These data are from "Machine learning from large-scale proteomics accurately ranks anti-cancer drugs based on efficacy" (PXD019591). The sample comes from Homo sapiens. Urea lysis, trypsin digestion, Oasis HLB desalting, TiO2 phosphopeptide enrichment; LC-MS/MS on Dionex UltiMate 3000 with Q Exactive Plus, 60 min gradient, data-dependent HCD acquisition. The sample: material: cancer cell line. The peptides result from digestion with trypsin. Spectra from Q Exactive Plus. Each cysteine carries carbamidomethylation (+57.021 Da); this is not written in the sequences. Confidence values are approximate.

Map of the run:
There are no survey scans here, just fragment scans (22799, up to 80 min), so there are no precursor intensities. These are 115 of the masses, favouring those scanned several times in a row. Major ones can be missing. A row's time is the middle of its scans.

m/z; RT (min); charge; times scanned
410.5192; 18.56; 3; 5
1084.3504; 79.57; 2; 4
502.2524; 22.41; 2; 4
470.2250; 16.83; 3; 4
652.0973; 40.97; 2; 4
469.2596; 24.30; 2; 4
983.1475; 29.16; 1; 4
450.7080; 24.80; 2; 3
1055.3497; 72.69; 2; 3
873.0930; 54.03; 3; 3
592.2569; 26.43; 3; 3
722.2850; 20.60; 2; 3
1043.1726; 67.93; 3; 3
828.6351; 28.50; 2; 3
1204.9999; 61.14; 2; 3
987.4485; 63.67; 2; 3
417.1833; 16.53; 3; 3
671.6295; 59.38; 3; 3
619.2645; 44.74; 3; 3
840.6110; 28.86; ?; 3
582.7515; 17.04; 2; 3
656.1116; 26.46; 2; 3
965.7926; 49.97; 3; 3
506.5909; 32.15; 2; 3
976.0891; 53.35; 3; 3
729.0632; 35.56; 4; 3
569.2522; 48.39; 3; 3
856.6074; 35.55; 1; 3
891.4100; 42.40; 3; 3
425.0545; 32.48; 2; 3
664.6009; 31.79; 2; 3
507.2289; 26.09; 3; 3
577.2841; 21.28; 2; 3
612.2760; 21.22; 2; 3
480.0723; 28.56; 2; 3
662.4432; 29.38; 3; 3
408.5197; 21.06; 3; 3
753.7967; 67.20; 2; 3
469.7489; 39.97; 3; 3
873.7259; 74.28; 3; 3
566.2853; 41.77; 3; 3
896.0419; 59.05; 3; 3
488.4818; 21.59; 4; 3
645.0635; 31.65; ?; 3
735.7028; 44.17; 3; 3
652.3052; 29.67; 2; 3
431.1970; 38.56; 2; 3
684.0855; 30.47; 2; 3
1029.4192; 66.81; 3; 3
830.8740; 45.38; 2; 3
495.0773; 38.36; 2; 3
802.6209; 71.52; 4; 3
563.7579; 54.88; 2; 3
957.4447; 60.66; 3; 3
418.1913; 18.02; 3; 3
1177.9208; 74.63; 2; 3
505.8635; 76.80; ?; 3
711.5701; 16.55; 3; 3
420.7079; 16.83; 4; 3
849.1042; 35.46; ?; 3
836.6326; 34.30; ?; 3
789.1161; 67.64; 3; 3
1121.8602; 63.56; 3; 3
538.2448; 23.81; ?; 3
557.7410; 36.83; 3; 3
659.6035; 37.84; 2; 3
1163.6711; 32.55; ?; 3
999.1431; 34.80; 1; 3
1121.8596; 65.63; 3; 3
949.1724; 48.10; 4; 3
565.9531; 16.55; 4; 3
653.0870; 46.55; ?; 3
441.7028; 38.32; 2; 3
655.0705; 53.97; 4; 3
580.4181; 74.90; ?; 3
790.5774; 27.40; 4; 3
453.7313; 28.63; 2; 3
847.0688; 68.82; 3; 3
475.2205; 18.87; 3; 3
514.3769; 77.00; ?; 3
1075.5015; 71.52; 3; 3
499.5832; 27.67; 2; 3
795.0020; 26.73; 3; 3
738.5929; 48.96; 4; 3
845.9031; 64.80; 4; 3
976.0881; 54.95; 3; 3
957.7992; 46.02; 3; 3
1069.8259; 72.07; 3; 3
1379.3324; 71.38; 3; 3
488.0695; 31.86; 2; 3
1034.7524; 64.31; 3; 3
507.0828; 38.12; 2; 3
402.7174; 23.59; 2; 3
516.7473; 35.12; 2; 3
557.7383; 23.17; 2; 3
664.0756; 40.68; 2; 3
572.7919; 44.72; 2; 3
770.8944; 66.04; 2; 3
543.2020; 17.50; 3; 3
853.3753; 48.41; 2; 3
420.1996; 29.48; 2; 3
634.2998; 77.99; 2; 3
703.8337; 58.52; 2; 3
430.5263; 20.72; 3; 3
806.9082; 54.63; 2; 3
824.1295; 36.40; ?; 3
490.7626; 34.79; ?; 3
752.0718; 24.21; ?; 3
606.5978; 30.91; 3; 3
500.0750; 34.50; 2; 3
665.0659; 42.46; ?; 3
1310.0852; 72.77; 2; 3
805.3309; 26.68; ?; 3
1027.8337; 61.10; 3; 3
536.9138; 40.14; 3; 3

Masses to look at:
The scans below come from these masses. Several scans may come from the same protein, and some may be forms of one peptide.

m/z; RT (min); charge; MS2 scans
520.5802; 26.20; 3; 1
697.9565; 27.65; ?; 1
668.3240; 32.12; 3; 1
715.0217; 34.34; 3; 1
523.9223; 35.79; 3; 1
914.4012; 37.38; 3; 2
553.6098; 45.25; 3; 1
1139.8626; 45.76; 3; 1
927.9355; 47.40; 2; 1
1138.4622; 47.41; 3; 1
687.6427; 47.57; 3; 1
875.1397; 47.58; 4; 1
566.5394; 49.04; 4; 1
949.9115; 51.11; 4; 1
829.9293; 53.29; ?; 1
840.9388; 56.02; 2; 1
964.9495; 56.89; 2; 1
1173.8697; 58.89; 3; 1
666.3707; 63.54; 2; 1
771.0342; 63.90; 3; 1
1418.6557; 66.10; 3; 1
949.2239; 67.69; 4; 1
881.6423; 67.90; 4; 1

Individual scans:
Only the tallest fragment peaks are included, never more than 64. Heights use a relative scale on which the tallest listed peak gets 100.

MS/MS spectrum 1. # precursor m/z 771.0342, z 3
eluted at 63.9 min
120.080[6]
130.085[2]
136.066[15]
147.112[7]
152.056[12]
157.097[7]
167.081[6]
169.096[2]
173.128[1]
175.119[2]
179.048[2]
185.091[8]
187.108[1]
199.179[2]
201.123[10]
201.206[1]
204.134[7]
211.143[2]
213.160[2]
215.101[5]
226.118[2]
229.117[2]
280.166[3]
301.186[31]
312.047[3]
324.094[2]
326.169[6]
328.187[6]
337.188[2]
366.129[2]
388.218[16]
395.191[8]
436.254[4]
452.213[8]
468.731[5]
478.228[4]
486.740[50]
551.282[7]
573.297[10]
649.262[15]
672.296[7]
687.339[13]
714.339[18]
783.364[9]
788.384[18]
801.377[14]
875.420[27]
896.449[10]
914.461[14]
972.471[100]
Peak labels: y1 +K at 147.112 | y2 +G at 204.134 | y3 +P at 301.186 | y4 +S at 388.218 | y6 +GQ at 573.297 | y7 +N at 687.339 | y8 +T at 788.384 | y9 +S at 875.420 | y10 +P at 972.471 | y10^2+ at 486.740 | b2 +VG at 157.097 | b3 +S(ph) at 324.094 | b6 +PLD at 649.262 | y1-17 at 130.085 | y2-17 at 187.108 | y10-17^2+ at 478.228 | b3-98 at 226.118 | b5-98 at 436.254 | b6-98 at 551.282 | b7-98 at 714.339 | b8-98 at 801.377 | b9-98 at 914.461 | int(PS-18) at 167.081 | int(SL-28) at 173.128 | int(PS) at 185.091 | int(SL) at 201.123 | int(PL) at 211.143 | int(LV) at 213.160 | int(VD) at 215.101 | int(LD) at 229.117 | int(PLD) at 326.169 | int(LVD) at 328.187 | int(DYS) at 366.129
Best match: VGS(ph)PLDYSLVDLPSTNGQSPGK
Reliability: confident, 99%
Protein: Remodeling and spacing factor 1 (RSF1, Q96T23)

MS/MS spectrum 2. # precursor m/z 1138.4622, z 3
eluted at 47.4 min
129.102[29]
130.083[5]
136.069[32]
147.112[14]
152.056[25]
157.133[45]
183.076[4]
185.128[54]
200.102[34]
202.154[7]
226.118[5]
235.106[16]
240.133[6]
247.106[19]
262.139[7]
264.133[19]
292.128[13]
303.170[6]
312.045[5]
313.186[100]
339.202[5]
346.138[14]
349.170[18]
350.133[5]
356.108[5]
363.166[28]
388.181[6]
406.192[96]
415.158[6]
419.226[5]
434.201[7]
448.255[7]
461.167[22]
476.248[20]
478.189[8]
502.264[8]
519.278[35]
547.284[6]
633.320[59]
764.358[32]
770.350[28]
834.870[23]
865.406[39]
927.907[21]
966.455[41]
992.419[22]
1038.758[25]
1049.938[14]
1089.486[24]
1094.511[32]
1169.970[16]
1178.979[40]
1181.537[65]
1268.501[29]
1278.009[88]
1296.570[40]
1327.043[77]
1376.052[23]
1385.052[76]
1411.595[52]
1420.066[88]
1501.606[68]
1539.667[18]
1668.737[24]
Peak labels: y1 +K at 147.112 | y2 +D at 262.139 | y3 +S at 349.170 | y4 +G at 406.192 | y5 +I at 519.278 | y6 +N at 633.320 | y7 +M at 764.358 | y8 +T at 865.406 | y9 +T at 966.455 | y11 +GA at 1094.511 | y12 +S at 1181.537 | y13 +D at 1296.570 | y14 +D at 1411.595 | y15^2+ +K at 770.350 | y16 +E at 1668.737 | y16^2+ at 834.870 | y18^2+ +AD at 927.907 | y19^2+ +E at 992.419 | y20^2+ +D at 1049.938 | y22^2+ +EE at 1178.979 | b2 +LA at 185.128 | b3 +Q at 313.186 | b4 +Y at 476.248 | b5 +A at 547.284 | y1-18 at 129.102 | y4-18 at 388.181 | y22-18^2+ at 1169.970 | y24-98^2+ at 1278.009 | y26-98^2+ at 1385.052 | a2 at 157.133 | a4 at 448.255 | int(AQ) at 200.102 | int(YA) at 235.106 | int(QY-28) at 264.133 | int(QY) at 292.128 | int(YAD) at 350.133 | int(AQY) at 363.166 | int(AQYA) at 434.201 | int(QYAD) at 478.189
Best match: LAQYADVT(ph)DEEDEADEKDDSGATTMNIGSDK
Reliability: confident, 99%
Protein: Coiled-coil domain-containing protein 43 (CCDC43, Q96MW1)

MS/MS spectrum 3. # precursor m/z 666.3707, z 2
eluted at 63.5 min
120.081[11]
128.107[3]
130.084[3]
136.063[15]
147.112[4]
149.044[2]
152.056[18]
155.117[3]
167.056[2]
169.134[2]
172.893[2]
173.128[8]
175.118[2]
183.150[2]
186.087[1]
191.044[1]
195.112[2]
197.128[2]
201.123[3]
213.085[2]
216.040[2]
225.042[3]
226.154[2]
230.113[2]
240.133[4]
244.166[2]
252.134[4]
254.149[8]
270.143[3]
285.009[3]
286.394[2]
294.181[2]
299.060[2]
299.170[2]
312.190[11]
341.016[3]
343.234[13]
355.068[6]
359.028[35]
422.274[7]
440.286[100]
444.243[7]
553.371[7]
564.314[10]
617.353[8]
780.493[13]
Peak labels: y1 +K at 147.112 | y3 +PV at 343.234 | y4 +P at 440.286 | y5 +I at 553.371 | y7 +NL at 780.493 | b2 +VT at 201.123 | y1-17 at 130.084 | y4-18 at 422.274 | b3-98 at 270.143 | a2 at 173.128 | int(PV-28) at 169.134 | int(AN) at 186.087 | int(PP) at 195.112 | int(PV) at 197.128 | int(PPV) at 294.181 | int(LAN) at 299.170
Best match: VTS(ph)LANLIPPVK
Reliability: fairly confident, 95%
Protein: Rho guanine nucleotide exchange factor 3 (ARHGEF3, Q9NR81)

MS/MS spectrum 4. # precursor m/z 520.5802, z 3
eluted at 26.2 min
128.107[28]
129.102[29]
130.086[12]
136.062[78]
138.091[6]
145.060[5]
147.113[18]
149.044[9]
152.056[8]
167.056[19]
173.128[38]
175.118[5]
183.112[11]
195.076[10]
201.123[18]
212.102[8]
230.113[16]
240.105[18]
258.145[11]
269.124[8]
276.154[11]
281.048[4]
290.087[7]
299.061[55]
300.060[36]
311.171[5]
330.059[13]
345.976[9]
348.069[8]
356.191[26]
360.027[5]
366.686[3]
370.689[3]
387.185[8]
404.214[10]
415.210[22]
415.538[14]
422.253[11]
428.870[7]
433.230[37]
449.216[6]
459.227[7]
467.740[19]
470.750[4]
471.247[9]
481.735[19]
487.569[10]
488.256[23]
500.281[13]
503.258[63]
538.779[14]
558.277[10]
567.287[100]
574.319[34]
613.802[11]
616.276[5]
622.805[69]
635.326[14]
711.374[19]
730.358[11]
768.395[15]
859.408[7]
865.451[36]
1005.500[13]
Peak labels: y1 +K at 147.113 | y2 +E at 276.154 | y3 +Q at 404.214 | y5 +GI at 574.319 | y6 +H at 711.374 | y6^2+ at 356.191 | y7 +G at 768.395 | y8 +P at 865.451 | y8^2+ at 433.230 | y12^2+ at 616.276 | b2 +VT at 201.123 | y1-18 at 129.102 | y1-17 at 130.086 | y2-18 at 258.145 | y3-17 at 387.185 | y9-98^2+ at 467.740 | y10-98^2+ at 503.258 | y11-98^2+ at 538.779 | y12-98^2+ at 567.287 | b2-18 at 183.112 | b3-18 at 311.171 | a2 at 173.128 | int(TQ-18) at 212.102 | int(TQ) at 230.113
Best match: VTQGAAS(ph)PGHGIQEK
Reliability: confident, 99%
Protein: Sp110 nuclear body protein (SP110, Q9HB58)

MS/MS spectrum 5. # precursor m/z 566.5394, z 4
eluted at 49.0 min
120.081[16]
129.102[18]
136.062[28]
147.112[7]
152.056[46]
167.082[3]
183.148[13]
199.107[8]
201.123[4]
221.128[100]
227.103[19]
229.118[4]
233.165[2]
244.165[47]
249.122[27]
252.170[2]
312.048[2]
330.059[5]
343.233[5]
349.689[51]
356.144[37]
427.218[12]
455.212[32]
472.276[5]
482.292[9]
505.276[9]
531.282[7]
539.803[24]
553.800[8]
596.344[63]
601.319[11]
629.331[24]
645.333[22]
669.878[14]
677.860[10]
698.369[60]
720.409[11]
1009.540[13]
Peak labels: y1 +K at 147.112 | y2 +P at 244.165 | y3 +V at 343.233 | y4 +E at 472.276 | y5 +E at 601.319 | y6 +P at 698.369 | y6^2+ at 349.689 | b2 +TF at 249.122 | y1-18 at 129.102 | b11-98^2+ at 629.331 | b12-98^2+ at 677.860 | a2 at 221.128 | int(PE-28) at 199.107 | int(LD-28) at 201.123 | int(PE) at 227.103 | int(LD) at 229.118 | int(PEE) at 356.144 | int(PEEV) at 455.212 | imm F at 120.081
Best match: TFLDKDAQRLS(ph)PIPEEVPK
Reliability: confident, 98%
Protein: Remodeling and spacing factor 1 (RSF1, Q96T23)

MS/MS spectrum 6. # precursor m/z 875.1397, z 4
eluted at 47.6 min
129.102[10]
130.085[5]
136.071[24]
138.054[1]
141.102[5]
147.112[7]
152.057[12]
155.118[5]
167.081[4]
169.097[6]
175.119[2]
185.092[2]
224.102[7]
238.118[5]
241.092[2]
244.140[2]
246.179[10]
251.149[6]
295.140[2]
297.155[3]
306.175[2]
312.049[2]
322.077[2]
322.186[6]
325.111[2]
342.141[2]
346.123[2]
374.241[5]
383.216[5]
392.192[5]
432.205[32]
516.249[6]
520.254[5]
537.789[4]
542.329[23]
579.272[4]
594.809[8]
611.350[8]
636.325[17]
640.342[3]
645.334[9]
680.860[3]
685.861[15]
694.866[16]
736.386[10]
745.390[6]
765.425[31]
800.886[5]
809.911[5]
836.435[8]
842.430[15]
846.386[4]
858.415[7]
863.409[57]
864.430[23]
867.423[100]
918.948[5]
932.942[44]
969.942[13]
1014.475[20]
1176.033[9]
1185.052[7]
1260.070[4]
Peak labels: y1 +K at 147.112 | y2 +V at 246.179 | y3 +Q at 374.241 | y5 +PA at 542.329 | y8 +PGS(ph) at 863.409 | y8^2+ at 432.205 | y10^2+ +PA at 516.249 | b2 +SR at 244.140 | b6 at 640.342 | b8 +SH at 864.430 | b10^2+ +PL at 537.789 | b11^2+ +N at 594.809 | b12^2+ +T at 645.334 | b13^2+ +V at 694.866 | b14^2+ +T at 745.390 | b15^2+ +E at 809.911 | b16^2+ +D at 867.423 | b17^2+ +M at 932.942 | b18^2+ +Y at 1014.475 | y1-18 at 129.102 | y1-17 at 130.085 | y6-98 at 611.350 | y6-98^2+ at 306.175 | y8-98 at 765.425 | y8-98^2+ at 383.216 | y12-98^2+ at 579.272 | b12-18^2+ at 636.325 | b13-18^2+ at 685.861 | b14-18^2+ at 736.386 | b16-18^2+ at 858.415 | b22-98^2+ at 1185.052 | a8 at 836.435 | int(PA-28) at 141.102 | int(PA) at 169.097 | int(PAQ) at 297.155 | int(GS(ph)P) at 322.077 | int(TED) at 346.123
Best match: SRPEAVSHPLNTVTEDMYTNGS(ph)PAPGS(ph)PAQVK
Reliability: fairly confident, 95%
Protein: 55 kDa erythrocyte membrane protein (MPP1, Q00013)

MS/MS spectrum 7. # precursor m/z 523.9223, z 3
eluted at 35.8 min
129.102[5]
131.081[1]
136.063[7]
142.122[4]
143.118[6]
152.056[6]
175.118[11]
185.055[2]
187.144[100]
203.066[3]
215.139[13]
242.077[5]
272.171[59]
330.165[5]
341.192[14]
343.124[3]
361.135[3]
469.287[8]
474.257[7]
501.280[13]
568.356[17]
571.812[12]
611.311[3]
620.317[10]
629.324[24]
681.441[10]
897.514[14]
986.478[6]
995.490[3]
Peak labels: y1 +R at 175.118 | y2 +P at 272.171 | y8 at 995.490 | b2 +TL at 215.139 | b3 +D at 330.165 | y3-98 at 341.192 | y4-98 at 469.287 | y5-98 at 568.356 | y6-98 at 681.441 | y8-98 at 897.514 | y11-98^2+ at 571.812 | y12-98^2+ at 629.324 | a2 at 187.144 | int(DS-18) at 185.055 | int(DS) at 203.066 | int(DSGT) at 361.135
Best match: TLDSGTSEIVKS(ph)PR
Reliability: confident, 99%
Protein: ESF1 homolog (ESF1, Q9H501)

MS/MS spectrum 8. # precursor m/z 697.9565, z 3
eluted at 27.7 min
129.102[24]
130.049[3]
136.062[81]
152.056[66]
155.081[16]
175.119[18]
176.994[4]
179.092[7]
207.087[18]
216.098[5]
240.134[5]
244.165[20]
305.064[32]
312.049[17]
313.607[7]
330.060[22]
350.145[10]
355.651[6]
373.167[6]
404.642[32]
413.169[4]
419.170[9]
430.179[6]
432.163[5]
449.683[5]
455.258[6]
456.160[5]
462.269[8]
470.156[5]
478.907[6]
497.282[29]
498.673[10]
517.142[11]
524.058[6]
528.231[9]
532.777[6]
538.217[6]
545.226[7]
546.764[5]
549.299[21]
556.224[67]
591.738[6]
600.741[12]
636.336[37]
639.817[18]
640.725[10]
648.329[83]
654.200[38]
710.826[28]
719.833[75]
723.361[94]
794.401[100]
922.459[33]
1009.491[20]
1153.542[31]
Peak labels: y1 +R at 175.119 | y4 +SSL at 462.269 | y5 +S at 549.299 | y6 +S at 636.336 | y7 +S at 723.361 | y8 +A at 794.401 | y9 +Q at 922.459 | y10 +S at 1009.491 | y12 +GS at 1153.542 | y15^2+ +PGM at 719.833 | b2 +HS(ph) at 305.064 | b4 +PD at 517.142 | b5 +H at 654.200 | b7^2+ +PG at 404.642 | b9^2+ +MG at 498.673 | y15-18^2+ at 710.826 | b2-98 at 207.087 | b4-98 at 419.170 | b5-98 at 556.224 | b7-98^2+ at 355.651 | b9-98^2+ at 449.683 | b12-98^2+ at 600.741 | b12-18^2+ at 640.725 | int(PG) at 155.081 | int(SQ) at 216.098 | int(PDH) at 350.145
Best match: HS(ph)PDHPGMGSSQASSSSSLR
Reliability: confident, 99%
Protein: Mediator of RNA polymerase II transcription subunit 19 (MED19, A0JLT2)

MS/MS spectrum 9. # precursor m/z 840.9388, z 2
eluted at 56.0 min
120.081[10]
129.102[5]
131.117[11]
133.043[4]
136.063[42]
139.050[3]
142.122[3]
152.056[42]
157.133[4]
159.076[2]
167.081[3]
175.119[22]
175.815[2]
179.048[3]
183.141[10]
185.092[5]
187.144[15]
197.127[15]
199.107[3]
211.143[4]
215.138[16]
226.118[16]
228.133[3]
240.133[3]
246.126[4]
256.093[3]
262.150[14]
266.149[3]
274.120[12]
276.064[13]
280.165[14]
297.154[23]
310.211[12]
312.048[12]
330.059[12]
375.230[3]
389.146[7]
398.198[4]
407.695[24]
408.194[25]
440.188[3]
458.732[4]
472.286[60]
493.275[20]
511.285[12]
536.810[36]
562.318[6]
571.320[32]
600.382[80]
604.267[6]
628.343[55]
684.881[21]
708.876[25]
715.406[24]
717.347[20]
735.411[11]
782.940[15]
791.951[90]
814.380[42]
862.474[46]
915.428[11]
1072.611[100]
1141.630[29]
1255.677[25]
Peak labels: y1 +R at 175.119 | y2 +S at 262.150 | y3 +L at 375.230 | y4 +P at 472.286 | y5 +K at 600.382 | y6 +D at 715.406 | y7 +F at 862.474 | y9 +PI at 1072.611 | y9^2+ at 536.810 | b2 +LT at 215.138 | y10-98 at 1141.630 | y10-98^2+ at 571.320 | y11-98 at 1255.677 | y11-98^2+ at 628.343 | y12-98^2+ at 684.881 | y13-98^2+ at 735.411 | b2-18 at 197.127 | b3-18 at 310.211 | b5-98 at 511.285 | a2 at 187.144 | parent-98^2+ at 791.951 | int(PI) at 211.143 | int(LN) at 228.133 | imm F at 120.081
Best match: LTLNS(ph)PIFDKPLSR
Reliability: confident, 99%
Protein: Cyclin-dependent kinase 16 (CDK16, Q00536)

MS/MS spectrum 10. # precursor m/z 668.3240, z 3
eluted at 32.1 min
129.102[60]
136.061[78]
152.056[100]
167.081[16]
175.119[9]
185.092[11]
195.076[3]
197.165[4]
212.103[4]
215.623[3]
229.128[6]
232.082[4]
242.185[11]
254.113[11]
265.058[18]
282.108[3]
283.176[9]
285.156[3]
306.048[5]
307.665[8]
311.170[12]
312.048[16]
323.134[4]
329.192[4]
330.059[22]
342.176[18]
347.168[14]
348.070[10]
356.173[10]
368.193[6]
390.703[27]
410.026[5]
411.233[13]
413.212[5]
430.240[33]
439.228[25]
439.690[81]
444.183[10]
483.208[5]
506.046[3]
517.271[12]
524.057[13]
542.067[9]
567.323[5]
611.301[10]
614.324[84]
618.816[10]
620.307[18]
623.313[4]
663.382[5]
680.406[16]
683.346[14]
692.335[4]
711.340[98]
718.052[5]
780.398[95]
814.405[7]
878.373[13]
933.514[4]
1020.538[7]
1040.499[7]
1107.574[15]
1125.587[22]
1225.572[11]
Peak labels: y1 +R at 175.119 | y4 +PSA at 430.240 | y4^2+ at 215.623 | y5 +S at 517.271 | y6 +P at 614.324 | y6^2+ at 307.665 | y8 +PS(ph) at 878.373 | y8^2+ at 439.690 | y9^2+ +S at 483.208 | b2 +LK at 242.185 | b8 at 680.406 | b13 at 1125.587 | y2-17 at 229.128 | y4-17 at 413.212 | y7-98 at 683.346 | y7-98^2+ at 342.176 | y8-98 at 780.398 | y8-98^2+ at 390.703 | y13-98 at 1225.572 | b8-17 at 663.382 | b11-18 at 933.514 | b12-18 at 1020.538 | b13-18 at 1107.574 | int(PS-18) at 167.081 | int(PS) at 185.092 | int(PGG) at 212.103 | int(PS(ph)) at 265.058 | int(KPG) at 283.176 | int(GVGA) at 285.156 | int(PGGV) at 311.170 | int(PGGVG) at 368.193 | int(PGGVGA) at 439.228
Best match: LKPGGVGAPSSSSPS(ph)PSPSAR
Reliability: fairly confident, 90%
Protein: Symplekin (SYMPK, Q92797)

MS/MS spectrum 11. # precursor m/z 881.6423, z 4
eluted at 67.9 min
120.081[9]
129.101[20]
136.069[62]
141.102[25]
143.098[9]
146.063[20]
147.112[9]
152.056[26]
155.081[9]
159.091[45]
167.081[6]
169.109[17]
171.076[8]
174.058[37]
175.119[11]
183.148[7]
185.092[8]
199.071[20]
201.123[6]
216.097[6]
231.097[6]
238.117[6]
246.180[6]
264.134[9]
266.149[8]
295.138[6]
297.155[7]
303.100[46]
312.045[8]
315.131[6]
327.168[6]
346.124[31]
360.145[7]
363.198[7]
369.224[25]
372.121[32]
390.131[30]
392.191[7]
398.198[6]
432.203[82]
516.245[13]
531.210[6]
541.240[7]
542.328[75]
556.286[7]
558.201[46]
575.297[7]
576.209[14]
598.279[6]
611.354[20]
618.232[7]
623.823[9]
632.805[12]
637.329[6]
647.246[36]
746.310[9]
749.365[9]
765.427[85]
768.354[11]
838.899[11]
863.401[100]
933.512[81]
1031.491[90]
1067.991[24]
Peak labels: y1 +K at 147.112 | y2 +V at 246.180 | y5 +PAQ at 542.328 | y8 +PGS(ph) at 863.401 | y8^2+ at 432.203 | y10 +PA at 1031.491 | y10^2+ at 516.245 | b1 +(ac)-M at 174.058 | b2 +E at 303.100 | b3 +S at 390.131 | b4 +W at 576.209 | b5 +A at 647.246 | b6 +V at 746.310 | y1-18 at 129.101 | y6-98 at 611.354 | y8-98 at 765.427 | y10-98 at 933.512 | b3-18 at 372.121 | b4-18 at 558.201 | a1 at 146.063 | int(PG) at 155.081 | int(SP-18) at 167.081 | int(SP) at 185.092 | int(TV) at 201.123 | int(NT) at 216.097 | int(TE) at 231.097 | int(PAP) at 266.149 | int(PAQ) at 297.155 | int(TED) at 346.124 | imm W at 159.091
Best match: (ac)-MESWAVSHPLNTVTEDMYTNGSPAPGS(ph)PAQVK
Reliability: fairly confident, 90%
Protein: a variant or close relative of 55 kDa erythrocyte membrane protein (MPP1, Q00013)

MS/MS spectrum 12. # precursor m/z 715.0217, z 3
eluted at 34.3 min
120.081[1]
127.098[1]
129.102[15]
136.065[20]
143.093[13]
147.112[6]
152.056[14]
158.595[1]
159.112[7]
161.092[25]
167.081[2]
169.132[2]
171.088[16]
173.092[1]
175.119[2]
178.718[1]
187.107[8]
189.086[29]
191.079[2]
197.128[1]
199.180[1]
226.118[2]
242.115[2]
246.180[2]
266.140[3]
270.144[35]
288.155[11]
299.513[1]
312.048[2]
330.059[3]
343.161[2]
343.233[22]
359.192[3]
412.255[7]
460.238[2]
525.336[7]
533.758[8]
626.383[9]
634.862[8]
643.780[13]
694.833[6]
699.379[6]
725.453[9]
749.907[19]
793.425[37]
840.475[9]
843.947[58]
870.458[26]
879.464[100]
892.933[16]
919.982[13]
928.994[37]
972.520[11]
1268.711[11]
Peak labels: y1 +K at 147.112 | y2 +V at 246.180 | y3 +P at 343.233 | y16^2+ at 892.933 | b2 +TS at 189.086 | b3 +V at 288.155 | b4 +A at 359.192 | b5 +T at 460.238 | y1-18 at 129.102 | y4-98 at 412.255 | y5-98 at 525.336 | y6-98 at 626.383 | y7-98 at 725.453 | y8-98 at 840.475 | y12-98 at 1268.711 | y12-98^2+ at 634.862 | y13-98^2+ at 699.379 | y14-98^2+ at 749.907 | y15-98^2+ at 793.425 | y16-98^2+ at 843.947 | y17-98^2+ at 879.464 | y18-98^2+ at 928.994 | y19-98^2+ at 972.520 | b3-18 at 270.144 | a2 at 161.092 | int(SV-28) at 159.112 | int(PV-28) at 169.132 | int(AT) at 173.092 | int(SV) at 187.107 | int(PV) at 197.128
Best match: TSVATSTEGKDKDVTLS(ph)PVK
Reliability: confident, 98%
Protein: Biorientation of chromosomes in cell division protein 1-like 1 (BOD1L1, Q8NFC6)

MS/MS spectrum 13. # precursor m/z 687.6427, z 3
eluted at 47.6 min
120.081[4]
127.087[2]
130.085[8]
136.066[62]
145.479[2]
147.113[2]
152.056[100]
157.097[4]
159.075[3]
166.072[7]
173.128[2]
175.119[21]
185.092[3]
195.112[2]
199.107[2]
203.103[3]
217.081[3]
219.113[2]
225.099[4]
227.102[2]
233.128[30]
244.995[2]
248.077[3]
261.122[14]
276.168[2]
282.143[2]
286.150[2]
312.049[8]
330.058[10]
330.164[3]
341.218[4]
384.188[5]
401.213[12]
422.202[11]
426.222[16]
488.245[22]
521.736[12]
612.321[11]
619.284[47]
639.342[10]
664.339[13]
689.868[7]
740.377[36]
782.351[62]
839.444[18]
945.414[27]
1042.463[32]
Peak labels: y1 +R at 175.119 | y3 +PE at 401.213 | y4 +S at 488.245 | y5 +M at 619.284 | y6 +Y at 782.351 | y7 +Y at 945.414 | y8 +P at 1042.463 | y8^2+ at 521.736 | b2 +TT at 203.103 | y2-18 at 286.150 | y3-17 at 384.188 | b2-18 at 185.092 | b7-18 at 664.339
Best match: TTAAHSLVGT(ph)PYYMSPER
Reliability: tentative, 45%
Other possibilities: TTAAHS(ph)LVGTPYYMSPER (tentative, 40%)
Localization is not certain.
Protein: Serine/threonine-protein kinase Nek6 (NEK6, Q9HC98) (or a close relative)

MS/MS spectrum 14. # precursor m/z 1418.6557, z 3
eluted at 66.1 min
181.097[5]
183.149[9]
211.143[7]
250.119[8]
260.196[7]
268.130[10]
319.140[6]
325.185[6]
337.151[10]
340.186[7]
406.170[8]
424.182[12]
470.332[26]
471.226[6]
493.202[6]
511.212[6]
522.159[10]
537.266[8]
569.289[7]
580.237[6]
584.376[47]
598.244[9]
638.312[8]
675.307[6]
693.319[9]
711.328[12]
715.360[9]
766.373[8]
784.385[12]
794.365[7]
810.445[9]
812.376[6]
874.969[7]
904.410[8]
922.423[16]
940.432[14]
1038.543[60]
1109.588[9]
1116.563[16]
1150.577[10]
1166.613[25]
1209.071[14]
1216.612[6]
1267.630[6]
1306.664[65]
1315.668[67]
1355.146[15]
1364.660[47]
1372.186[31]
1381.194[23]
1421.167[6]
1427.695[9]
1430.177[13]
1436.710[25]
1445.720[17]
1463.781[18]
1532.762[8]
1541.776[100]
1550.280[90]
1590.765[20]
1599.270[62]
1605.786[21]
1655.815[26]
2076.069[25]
Peak labels: y2 +LK at 260.196 | y4 +PL at 470.332 | y5 +N at 584.376 | y10 at 1109.588 | y11 +G at 1166.613 | y14 +PTV at 1463.781 | y15^2+ +R at 810.445 | y16^2+ +E at 874.969 | y19 +PTE at 2076.069 | y19^2+ at 1038.543 | y22^2+ +SSS(ph) at 1209.071 | y25^2+ +PTL at 1364.660 | y26^2+ +M at 1430.177 | y21-98^2+ at 1116.563 | y23-98^2+ at 1216.612 | y25-98^2+ at 1315.668 | y26-98^2+ at 1381.194 | y26-18^2+ at 1421.167 | y27-98^2+ at 1445.720 | y29-18^2+ at 1590.765 | b5-18 at 522.159 | int(NPL) at 325.185 | int(PIE) at 340.186 | int(PIEM) at 471.226
Best match: SSS(ph)PTSSLTQPIEMPTLSSS(ph)PTEERPTVGPGQQDNPLLK
Reliability: tentative, 40%
Other possibilities: S(ph)SSPTSSLTQPIEMPTLSSS(ph)PTEERPTVGPGQQDNPLLK (doubtful, 10%); SS(ph)SPTSSLTQPIEMPTLSSS(ph)PTEERPTVGPGQQDNPLLK (doubtful, 10%); SSS(ph)PTSSLTQPIEMPTLSS(ph)SPTEERPTVGPGQQDNPLLK (doubtful, 5%)
Localization is not certain.
Protein: Lysine-specific demethylase 3B (KDM3B, Q7LBC6), if the peptide is right

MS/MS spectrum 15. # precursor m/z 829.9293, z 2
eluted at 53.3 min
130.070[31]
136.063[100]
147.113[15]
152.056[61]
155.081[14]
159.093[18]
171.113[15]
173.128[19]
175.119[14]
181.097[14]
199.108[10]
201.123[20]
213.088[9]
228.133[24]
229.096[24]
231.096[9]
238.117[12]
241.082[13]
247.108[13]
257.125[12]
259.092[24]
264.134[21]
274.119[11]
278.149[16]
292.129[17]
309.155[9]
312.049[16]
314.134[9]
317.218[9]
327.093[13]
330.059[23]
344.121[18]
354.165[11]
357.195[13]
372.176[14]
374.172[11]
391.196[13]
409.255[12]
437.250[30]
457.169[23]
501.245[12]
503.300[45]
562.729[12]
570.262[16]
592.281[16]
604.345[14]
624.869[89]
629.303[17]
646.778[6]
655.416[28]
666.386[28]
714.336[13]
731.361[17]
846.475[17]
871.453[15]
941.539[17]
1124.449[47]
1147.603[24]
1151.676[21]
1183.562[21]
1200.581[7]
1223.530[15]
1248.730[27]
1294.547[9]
Peak labels: y1 +K at 147.113 | y3 +GL at 317.218 | y6 +PQL at 655.416 | y9 +GQT at 941.539 | y11 +PL at 1151.676 | y12 +P at 1248.730 | y12^2+ at 624.869 | y13-98^2+ at 666.386 | b2-17 at 213.088
Best match: TQT(ph)PPLGQTPQLGLK
Reliability: fairly confident, 95%
Protein: Eukaryotic translation initiation factor 4 gamma 2 (EIF4G2, P78344)

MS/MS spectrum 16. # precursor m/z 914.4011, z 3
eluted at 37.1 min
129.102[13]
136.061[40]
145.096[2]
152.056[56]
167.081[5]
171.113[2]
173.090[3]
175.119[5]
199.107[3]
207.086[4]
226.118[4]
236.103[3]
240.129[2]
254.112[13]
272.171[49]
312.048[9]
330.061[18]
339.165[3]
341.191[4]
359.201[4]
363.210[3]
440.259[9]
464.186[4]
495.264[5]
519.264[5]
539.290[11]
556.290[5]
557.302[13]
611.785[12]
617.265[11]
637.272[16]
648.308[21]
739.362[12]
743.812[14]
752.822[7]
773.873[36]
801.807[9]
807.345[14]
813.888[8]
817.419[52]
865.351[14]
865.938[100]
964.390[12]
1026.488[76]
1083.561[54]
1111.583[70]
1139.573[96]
Peak labels: y1 +R at 175.119 | y2 +P at 272.171 | y3 +S at 359.201 | y5 +PT at 557.302 | y16^2+ at 801.807 | b2 +AT at 173.090 | b7^2+ at 341.191 | b11 at 1026.488 | b12 +I at 1139.573 | y5-18 at 539.290 | y10-98 at 964.390 | y13-98^2+ at 617.265 | y16-98^2+ at 752.822 | b3-18 at 226.118 | a2 at 145.096 | a12 at 1111.583
Best match: ATASPRPSSGNIPSSPTAS(ph)GGGS(ph)PTSPR
Reliability: leaning, 70%
Other possibilities: ATASPRPSSGNIPSSPTAS(ph)GGGSPTS(ph)PR (doubtful, 5%)
Localization is not certain.
Protein: Bridging integrator 2 (BIN2, Q9UBW5), if the peptide is right

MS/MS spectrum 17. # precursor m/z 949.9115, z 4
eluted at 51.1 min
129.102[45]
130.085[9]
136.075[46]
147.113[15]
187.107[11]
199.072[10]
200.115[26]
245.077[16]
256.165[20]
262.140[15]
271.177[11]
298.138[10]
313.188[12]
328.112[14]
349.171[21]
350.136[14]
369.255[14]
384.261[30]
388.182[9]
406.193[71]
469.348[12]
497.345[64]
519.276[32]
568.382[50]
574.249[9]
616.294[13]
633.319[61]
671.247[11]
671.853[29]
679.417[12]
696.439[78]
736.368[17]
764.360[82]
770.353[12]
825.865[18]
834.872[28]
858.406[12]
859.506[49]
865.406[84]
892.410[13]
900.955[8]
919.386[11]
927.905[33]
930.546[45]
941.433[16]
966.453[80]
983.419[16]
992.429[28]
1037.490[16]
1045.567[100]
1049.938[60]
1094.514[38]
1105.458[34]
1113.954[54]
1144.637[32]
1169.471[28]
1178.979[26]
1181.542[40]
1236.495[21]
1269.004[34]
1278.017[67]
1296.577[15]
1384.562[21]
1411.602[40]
Compared with scan 2, this peptide measures about 383.25 Da heavier. The peaks in common include scan 2's y13, y14, y15^2+, y16^2+, y18^2+, y19^2+, y20^2+ and y22^2+. Shifted by that mass: scan 2's b2 to 568.382 (b6 here), b3 to 696.439 (b7 here), b4 to 859.506 (b8 here), b5 to 930.546 (b9 here).
Peak labels: y1 +K at 147.113 | y2 +D at 262.140 | y3 +S at 349.171 | y4 +G at 406.193 | y5 +I at 519.276 | y6 +N at 633.319 | y7 +M at 764.360 | y8 +T at 865.406 | y9 +T at 966.453 | y10 +A at 1037.490 | y11 +G at 1094.514 | y12 +S at 1181.542 | y13 +D at 1296.577 | y14 +D at 1411.602 | y15^2+ +K at 770.353 | y16^2+ +E at 834.872 | y18^2+ +AD at 927.905 | y19^2+ +E at 992.429 | y20^2+ +D at 1049.938 | y22^2+ +EE at 1178.979 | y23^2+ +D at 1236.495 | b3 +KAA at 271.177 | b4 +L at 384.261 | b5 +L at 497.345 | b6 +A at 568.382 | b7 +Q at 696.439 | b8 +Y at 859.506 | b9 +A at 930.546 | b10 +D at 1045.567 | b11 +V at 1144.637 | y1-18 at 129.102 | y1-17 at 130.085 | y4-18 at 388.182 | y6-17 at 616.294 | y16-18^2+ at 825.865 | y18-17^2+ at 919.386 | y19-18^2+ at 983.419 | y21-18^2+ at 1105.458 | y24-98^2+ at 1278.017 | b7-17 at 679.417 | b13-98^2+ at 671.853 | b14-98^2+ at 736.368 | b16-98^2+ at 858.406 | a5 at 469.348 | int(DE) at 245.077 | int(AAL) at 256.165 | int(LAQ) at 313.188 | int(YAD) at 350.136 | imm Y at 136.075
Best match: KAALLAQYADVT(ph)DEEDEADEKDDSGATTMNIGSDK
Reliability: confident, 99%
Protein: Coiled-coil domain-containing protein 43 (CCDC43, Q96MW1)

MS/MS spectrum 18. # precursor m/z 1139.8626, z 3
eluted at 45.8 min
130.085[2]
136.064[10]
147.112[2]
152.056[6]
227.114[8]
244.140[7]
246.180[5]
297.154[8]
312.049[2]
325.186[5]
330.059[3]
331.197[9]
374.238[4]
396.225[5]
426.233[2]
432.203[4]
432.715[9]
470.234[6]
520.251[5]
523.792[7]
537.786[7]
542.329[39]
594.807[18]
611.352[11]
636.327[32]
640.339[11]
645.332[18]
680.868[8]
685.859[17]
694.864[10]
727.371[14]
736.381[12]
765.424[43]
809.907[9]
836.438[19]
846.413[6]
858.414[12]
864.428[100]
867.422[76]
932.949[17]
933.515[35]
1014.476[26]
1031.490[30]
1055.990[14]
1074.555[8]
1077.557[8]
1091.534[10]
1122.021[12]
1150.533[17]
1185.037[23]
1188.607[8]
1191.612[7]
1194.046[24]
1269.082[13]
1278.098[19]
Relative to scan 6, this peptide measures about 79.96 Da lighter. The peaks in common include scan 6's b16^2+, b17^2+, b18^2+, y1, y2, y3, y5 and y8^2+.
Peak labels: y1 +K at 147.112 | y2 +V at 246.180 | y3 +Q at 374.238 | y5 +PA at 542.329 | y8^2+ +PGS(ph) at 432.203 | y10 +PA at 1031.490 | b2 +SR at 244.140 | b4 +PE at 470.234 | b6 +AV at 640.339 | b7 +S at 727.371 | b8 +H at 864.428 | b8^2+ at 432.715 | b10^2+ +PL at 537.786 | b11 +N at 1188.607 | b11^2+ at 594.807 | b12^2+ +T at 645.332 | b13^2+ +V at 694.864 | b15^2+ +TE at 809.907 | b16^2+ +D at 867.422 | b17^2+ +M at 932.949 | b18^2+ +Y at 1014.476 | b20^2+ +TN at 1122.021 | b21^2+ +G at 1150.533 | b22^2+ +S at 1194.046 | b24^2+ +PA at 1278.098 | y1-17 at 130.085 | y6-98 at 611.352 | y8-98 at 765.424 | y10-98 at 933.515 | y12-98 at 1077.557 | y13-98 at 1191.612 | b2-17 at 227.114 | b8-18 at 846.413 | b12-18^2+ at 636.327 | b13-18^2+ at 685.859 | b14-18^2+ at 736.381 | b16-18^2+ at 858.414 | b19-18^2+ at 1055.990 | b22-18^2+ at 1185.037 | b24-18^2+ at 1269.082 | a8 at 836.438 | int(PAQ) at 297.154 | int(PLN) at 325.186 | int(PAQV) at 396.225 | int(PLNT) at 426.233
Best match: SRPEAVSHPLNTVTEDMYTNGSPAPGS(ph)PAQVK
Reliability: confident, 99%
Protein: 55 kDa erythrocyte membrane protein (MPP1, Q00013)

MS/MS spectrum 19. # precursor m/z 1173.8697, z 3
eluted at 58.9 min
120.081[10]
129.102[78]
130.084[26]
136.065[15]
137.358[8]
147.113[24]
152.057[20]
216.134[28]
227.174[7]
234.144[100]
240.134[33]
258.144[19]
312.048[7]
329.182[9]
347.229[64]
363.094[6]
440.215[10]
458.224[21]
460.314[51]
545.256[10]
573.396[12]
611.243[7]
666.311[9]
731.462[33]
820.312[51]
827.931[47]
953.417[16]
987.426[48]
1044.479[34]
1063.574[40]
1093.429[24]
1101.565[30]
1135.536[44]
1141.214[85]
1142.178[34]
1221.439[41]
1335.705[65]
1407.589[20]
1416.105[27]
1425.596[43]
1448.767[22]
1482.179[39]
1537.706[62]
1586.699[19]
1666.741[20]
Peak labels: y1 +K at 147.113 | y2 +S at 234.144 | y3 +I at 347.229 | y4 +L at 460.314 | y5 +L at 573.396 | y7 +GT at 731.462 | y11 at 1063.574 | y15 at 1335.705 | y16 +L at 1448.767 | b2 +KE at 258.144 | b3 +A at 329.182 | b4 +E at 458.224 | b5 +S at 545.256 | b7 +CD at 820.312 | b9 +CL at 1093.429 | b10^2+ +Q at 611.243 | y1-18 at 129.102 | y1-17 at 130.084 | y2-18 at 216.134 | y18-98^2+ at 827.931 | b2-18 at 240.134 | b4-18 at 440.215 | b17-98^2+ at 987.426 | parent-98^3+ at 1141.214 | int(LL) at 227.174 | int(SCD) at 363.094 | imm F at 120.081
Best match: KEAESCDCLQGFQLTHS(ph)LGGGTGSGMGTLLISK
Reliability: fairly confident, 90%
Other possibilities: KEAESCDCLQGFQLT(ph)HSLGGGTGSGMGTLLISK (doubtful, 5%)
Localization is not certain.
Protein: Tubulin beta chain (TUBB, P07437) (or a close relative)

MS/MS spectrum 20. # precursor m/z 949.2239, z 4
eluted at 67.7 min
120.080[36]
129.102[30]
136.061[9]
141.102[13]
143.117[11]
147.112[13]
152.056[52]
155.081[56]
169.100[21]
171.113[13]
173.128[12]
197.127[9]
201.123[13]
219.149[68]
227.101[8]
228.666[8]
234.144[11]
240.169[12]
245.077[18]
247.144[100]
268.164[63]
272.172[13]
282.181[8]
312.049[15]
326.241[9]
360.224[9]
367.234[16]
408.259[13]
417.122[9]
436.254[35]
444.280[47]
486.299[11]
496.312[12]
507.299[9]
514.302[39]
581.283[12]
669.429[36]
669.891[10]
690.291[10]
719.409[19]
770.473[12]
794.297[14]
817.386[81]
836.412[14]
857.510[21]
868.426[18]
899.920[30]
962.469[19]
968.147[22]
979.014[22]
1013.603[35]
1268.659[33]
Peak labels: y1 +K at 147.112 | y2 +S at 234.144 | y4 +PL at 444.280 | y6 +PK at 669.429 | y7 +T at 770.473 | y8 +S at 857.510 | y10 +GV at 1013.603 | y10^2+ at 507.299 | y13^2+ +PLD at 669.891 | y18^2+ at 979.014 | b2 +VF at 247.144 | b3 +I at 360.224 | b5 +PG at 514.302 | y1-18 at 129.102 | a2 at 219.149 | int(IPG) at 268.164 | int(LPA) at 282.181 | int(PGLPA) at 436.254 | imm F at 120.080
Best match: VFIPGLPAPS(ph)LTMSNTMPRPST(ph)PLDGVSTPKPLSK
Reliability: doubtful, 20%
Other possibilities: VFIPGLPAPSLTMS(ph)NTMPRPST(ph)PLDGVSTPKPLSK (doubtful, 20%); VFIPGLPAPSLT(ph)MSNTMPRPST(ph)PLDGVSTPKPLSK (doubtful, 10%); VFIPGLPAPS(ph)LTMSNTMPRPS(ph)TPLDGVSTPKPLSK (doubtful, 10%)
Localization is not certain.
Protein: Anaphase-promoting complex subunit 1 (ANAPC1, Q9H1A4), if the peptide is right

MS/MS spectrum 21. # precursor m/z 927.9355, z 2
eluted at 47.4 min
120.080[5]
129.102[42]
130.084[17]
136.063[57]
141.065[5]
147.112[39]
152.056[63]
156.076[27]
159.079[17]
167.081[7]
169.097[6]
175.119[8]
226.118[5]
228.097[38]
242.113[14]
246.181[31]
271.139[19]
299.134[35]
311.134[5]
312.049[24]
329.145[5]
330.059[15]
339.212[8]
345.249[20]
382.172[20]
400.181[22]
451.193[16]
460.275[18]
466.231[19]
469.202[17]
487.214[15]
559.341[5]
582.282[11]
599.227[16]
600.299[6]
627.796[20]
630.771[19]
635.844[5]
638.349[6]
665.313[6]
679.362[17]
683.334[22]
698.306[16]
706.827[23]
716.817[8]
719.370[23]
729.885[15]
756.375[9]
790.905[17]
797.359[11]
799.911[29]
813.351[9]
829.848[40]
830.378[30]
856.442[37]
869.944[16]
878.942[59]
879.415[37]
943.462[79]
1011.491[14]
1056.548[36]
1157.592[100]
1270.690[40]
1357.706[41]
Peak labels: y1 +K at 147.112 | y2 +V at 246.181 | y3 +V at 345.249 | y4 +D at 460.275 | y5 +V at 559.341 | y6 +C at 719.370 | y7 +H at 856.442 | y8 +S at 943.462 | y9 +L at 1056.548 | y10 +T at 1157.592 | y11 +L at 1270.690 | y11^2+ at 635.844 | y12 +S at 1357.706 | y12^2+ at 679.362 | y13^2+ +T at 729.885 | b2 +SA at 159.079 | b13^2+ at 698.306 | y1-18 at 129.102 | y1-17 at 130.084 | y15-98^2+ at 799.911 | b2-18 at 141.065 | b3-98 at 228.097 | b4-98 at 299.134 | b5-98 at 400.181 | b6-98 at 487.214 | b7-98 at 600.299 | b14-98^2+ at 706.827 | b15-98^2+ at 756.375 | parent-98^2+ at 878.942
Best match: SAS(ph)ATSLTLSHCVDVVK
Reliability: confident, 98%
Protein: Protein Atg16l2 (ATG16L2, Q8NAA4)

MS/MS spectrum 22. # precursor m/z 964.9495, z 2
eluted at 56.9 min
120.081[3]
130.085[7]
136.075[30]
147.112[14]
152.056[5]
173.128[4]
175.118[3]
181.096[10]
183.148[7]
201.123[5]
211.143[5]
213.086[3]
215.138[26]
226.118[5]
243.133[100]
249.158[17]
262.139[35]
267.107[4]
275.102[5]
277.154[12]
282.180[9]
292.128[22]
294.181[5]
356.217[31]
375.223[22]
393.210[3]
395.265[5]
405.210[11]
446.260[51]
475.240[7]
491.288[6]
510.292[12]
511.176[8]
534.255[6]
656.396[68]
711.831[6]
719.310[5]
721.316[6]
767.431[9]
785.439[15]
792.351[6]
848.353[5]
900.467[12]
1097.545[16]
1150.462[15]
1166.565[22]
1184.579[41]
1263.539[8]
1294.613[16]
Peak labels: y1 +K at 147.112 | y2 +D at 262.139 | y3 +L at 375.223 | y4 +A at 446.260 | y6 +PI at 656.396 | y7 +E at 785.439 | y8 +D at 900.467 | b2 +LE at 243.133 | b3 +I at 356.217 | y1-17 at 130.085 | y7-18 at 767.431 | y10-98 at 1097.545 | y11-98 at 1184.579 | a2 at 215.138 | int(PI-28) at 183.148 | int(PI) at 211.143 | int(IY-28) at 249.158 | int(IY) at 277.154 | int(PIA) at 282.180 | int(YQ) at 292.128 | int(PIAL) at 395.265 | int(IYQ) at 405.210 | int(PIALD) at 510.292 | int(EIYQ) at 534.255 | imm Y at 136.075
Best match: LEIYQSS(ph)QDEPIALDK
Reliability: fairly confident, 90%
Other possibilities: LEIYQS(ph)SQDEPIALDK (doubtful, 5%)
Localization is not certain.
Protein: Nucleolar protein 4-like (NOL4L, Q96MY1)

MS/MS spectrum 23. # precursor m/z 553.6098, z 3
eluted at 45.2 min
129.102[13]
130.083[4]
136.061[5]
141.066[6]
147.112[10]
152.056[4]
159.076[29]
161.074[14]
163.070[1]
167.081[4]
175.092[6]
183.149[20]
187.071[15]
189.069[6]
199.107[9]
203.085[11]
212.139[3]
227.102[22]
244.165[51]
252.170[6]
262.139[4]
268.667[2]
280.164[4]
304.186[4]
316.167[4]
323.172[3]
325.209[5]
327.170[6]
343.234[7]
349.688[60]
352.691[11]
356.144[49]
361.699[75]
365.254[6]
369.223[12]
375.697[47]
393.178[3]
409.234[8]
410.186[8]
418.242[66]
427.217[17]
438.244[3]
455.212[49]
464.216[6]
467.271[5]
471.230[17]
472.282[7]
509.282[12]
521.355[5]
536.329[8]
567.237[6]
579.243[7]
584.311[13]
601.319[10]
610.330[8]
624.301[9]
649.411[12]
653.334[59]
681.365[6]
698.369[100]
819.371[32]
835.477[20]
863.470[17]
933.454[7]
Compared with scan 5, the neutral mass is about 604.32 Da lighter. Recurring here: scan 5's y1, y2, y3, y5, y6 and y6^2+.
Peak labels: y1 +K at 147.112 | y2 +P at 244.165 | y3 +V at 343.234 | y5 +EE at 601.319 | y6 +P at 698.369 | y6^2+ at 349.688 | b2 +DA at 187.071 | b4 +QR at 471.230 | b5 +L at 584.311 | y1-18 at 129.102 | b6-98 at 653.334 | b6-98^2+ at 327.170 | b7-98^2+ at 375.697 | b8-98 at 863.470 | a2 at 159.076 | int(PE-28) at 199.107 | int(PE) at 227.102 | int(PEE) at 356.144 | int(PEEV) at 455.212
Best match: DAQRLS(ph)PIPEEVPK
Reliability: confident, 99%
Protein: Remodeling and spacing factor 1 (RSF1, Q96T23)

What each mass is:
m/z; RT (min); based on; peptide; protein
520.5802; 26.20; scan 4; VTQGAAS(ph)PGHGIQEK; SP110
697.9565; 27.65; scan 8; HS(ph)PDHPGMGSSQASSSSSLR; MED19
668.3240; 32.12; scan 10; LKPGGVGAPSSSSPS(ph)PSPSAR; SYMPK
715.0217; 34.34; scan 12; TSVATSTEGKDKDVTLS(ph)PVK; BOD1L1
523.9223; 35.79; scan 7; TLDSGTSEIVKS(ph)PR; ESF1
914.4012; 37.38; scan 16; ATASPRPSSGNIPSSPTAS(ph)GGGS(ph)PTSPR (uncertain); BIN2, if the peptide is right
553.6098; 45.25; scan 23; DAQRLS(ph)PIPEEVPK; RSF1
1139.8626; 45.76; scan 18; SRPEAVSHPLNTVTEDMYTNGSPAPGS(ph)PAQVK; MPP1
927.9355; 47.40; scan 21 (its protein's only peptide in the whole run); SAS(ph)ATSLTLSHCVDVVK; ATG16L2 (rests on one peptide)
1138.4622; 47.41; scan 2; LAQYADVT(ph)DEEDEADEKDDSGATTMNIGSDK; CCDC43
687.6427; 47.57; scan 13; TTAAHSLVGT(ph)PYYMSPER (site uncertain); NEK6 (or a close relative)
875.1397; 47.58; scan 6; SRPEAVSHPLNTVTEDMYTNGS(ph)PAPGS(ph)PAQVK; MPP1
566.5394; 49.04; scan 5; TFLDKDAQRLS(ph)PIPEEVPK; RSF1
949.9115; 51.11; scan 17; KAALLAQYADVT(ph)DEEDEADEKDDSGATTMNIGSDK; CCDC43
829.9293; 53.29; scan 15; TQT(ph)PPLGQTPQLGLK; EIF4G2
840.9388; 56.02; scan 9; LTLNS(ph)PIFDKPLSR; CDK16
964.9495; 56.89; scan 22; LEIYQSS(ph)QDEPIALDK (site uncertain); NOL4L
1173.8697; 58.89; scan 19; KEAESCDCLQGFQLTHS(ph)LGGGTGSGMGTLLISK (site uncertain); TUBB (or a close relative)
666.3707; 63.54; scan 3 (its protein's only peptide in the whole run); VTS(ph)LANLIPPVK; ARHGEF3 (rests on one peptide)
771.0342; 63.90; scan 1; VGS(ph)PLDYSLVDLPSTNGQSPGK; RSF1
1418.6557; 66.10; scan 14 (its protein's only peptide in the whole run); SSS(ph)PTSSLTQPIEMPTLSSS(ph)PTEERPTVGPGQQDNPLLK (only a guess); KDM3B, if the peptide is right (rests on one peptide)
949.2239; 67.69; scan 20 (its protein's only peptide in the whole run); VFIPGLPAPS(ph)LTMSNTMPRPST(ph)PLDGVSTPKPLSK (only a guess); ANAPC1, if the peptide is right (rests on one peptide)
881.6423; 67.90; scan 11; (ac)-MESWAVSHPLNTVTEDMYTNGSPAPGS(ph)PAQVK; a variant or close relative of MPP1

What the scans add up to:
- Scans 1, 5 and 23: 3 peptides of Remodeling and spacing factor 1 (RSF1, Q96T23). These scans cover residues 594-612 and 1357-1378 of its 1441 residues.
- Scans 2 and 17: 2 peptides of Coiled-coil domain-containing protein 43 (CCDC43, Q96MW1). These scans cover residues 128-162 of its 224 residues.
- Scans 6, 11 and 18: 2 peptides of 55 kDa erythrocyte membrane protein (MPP1, Q00013) or of its close relatives.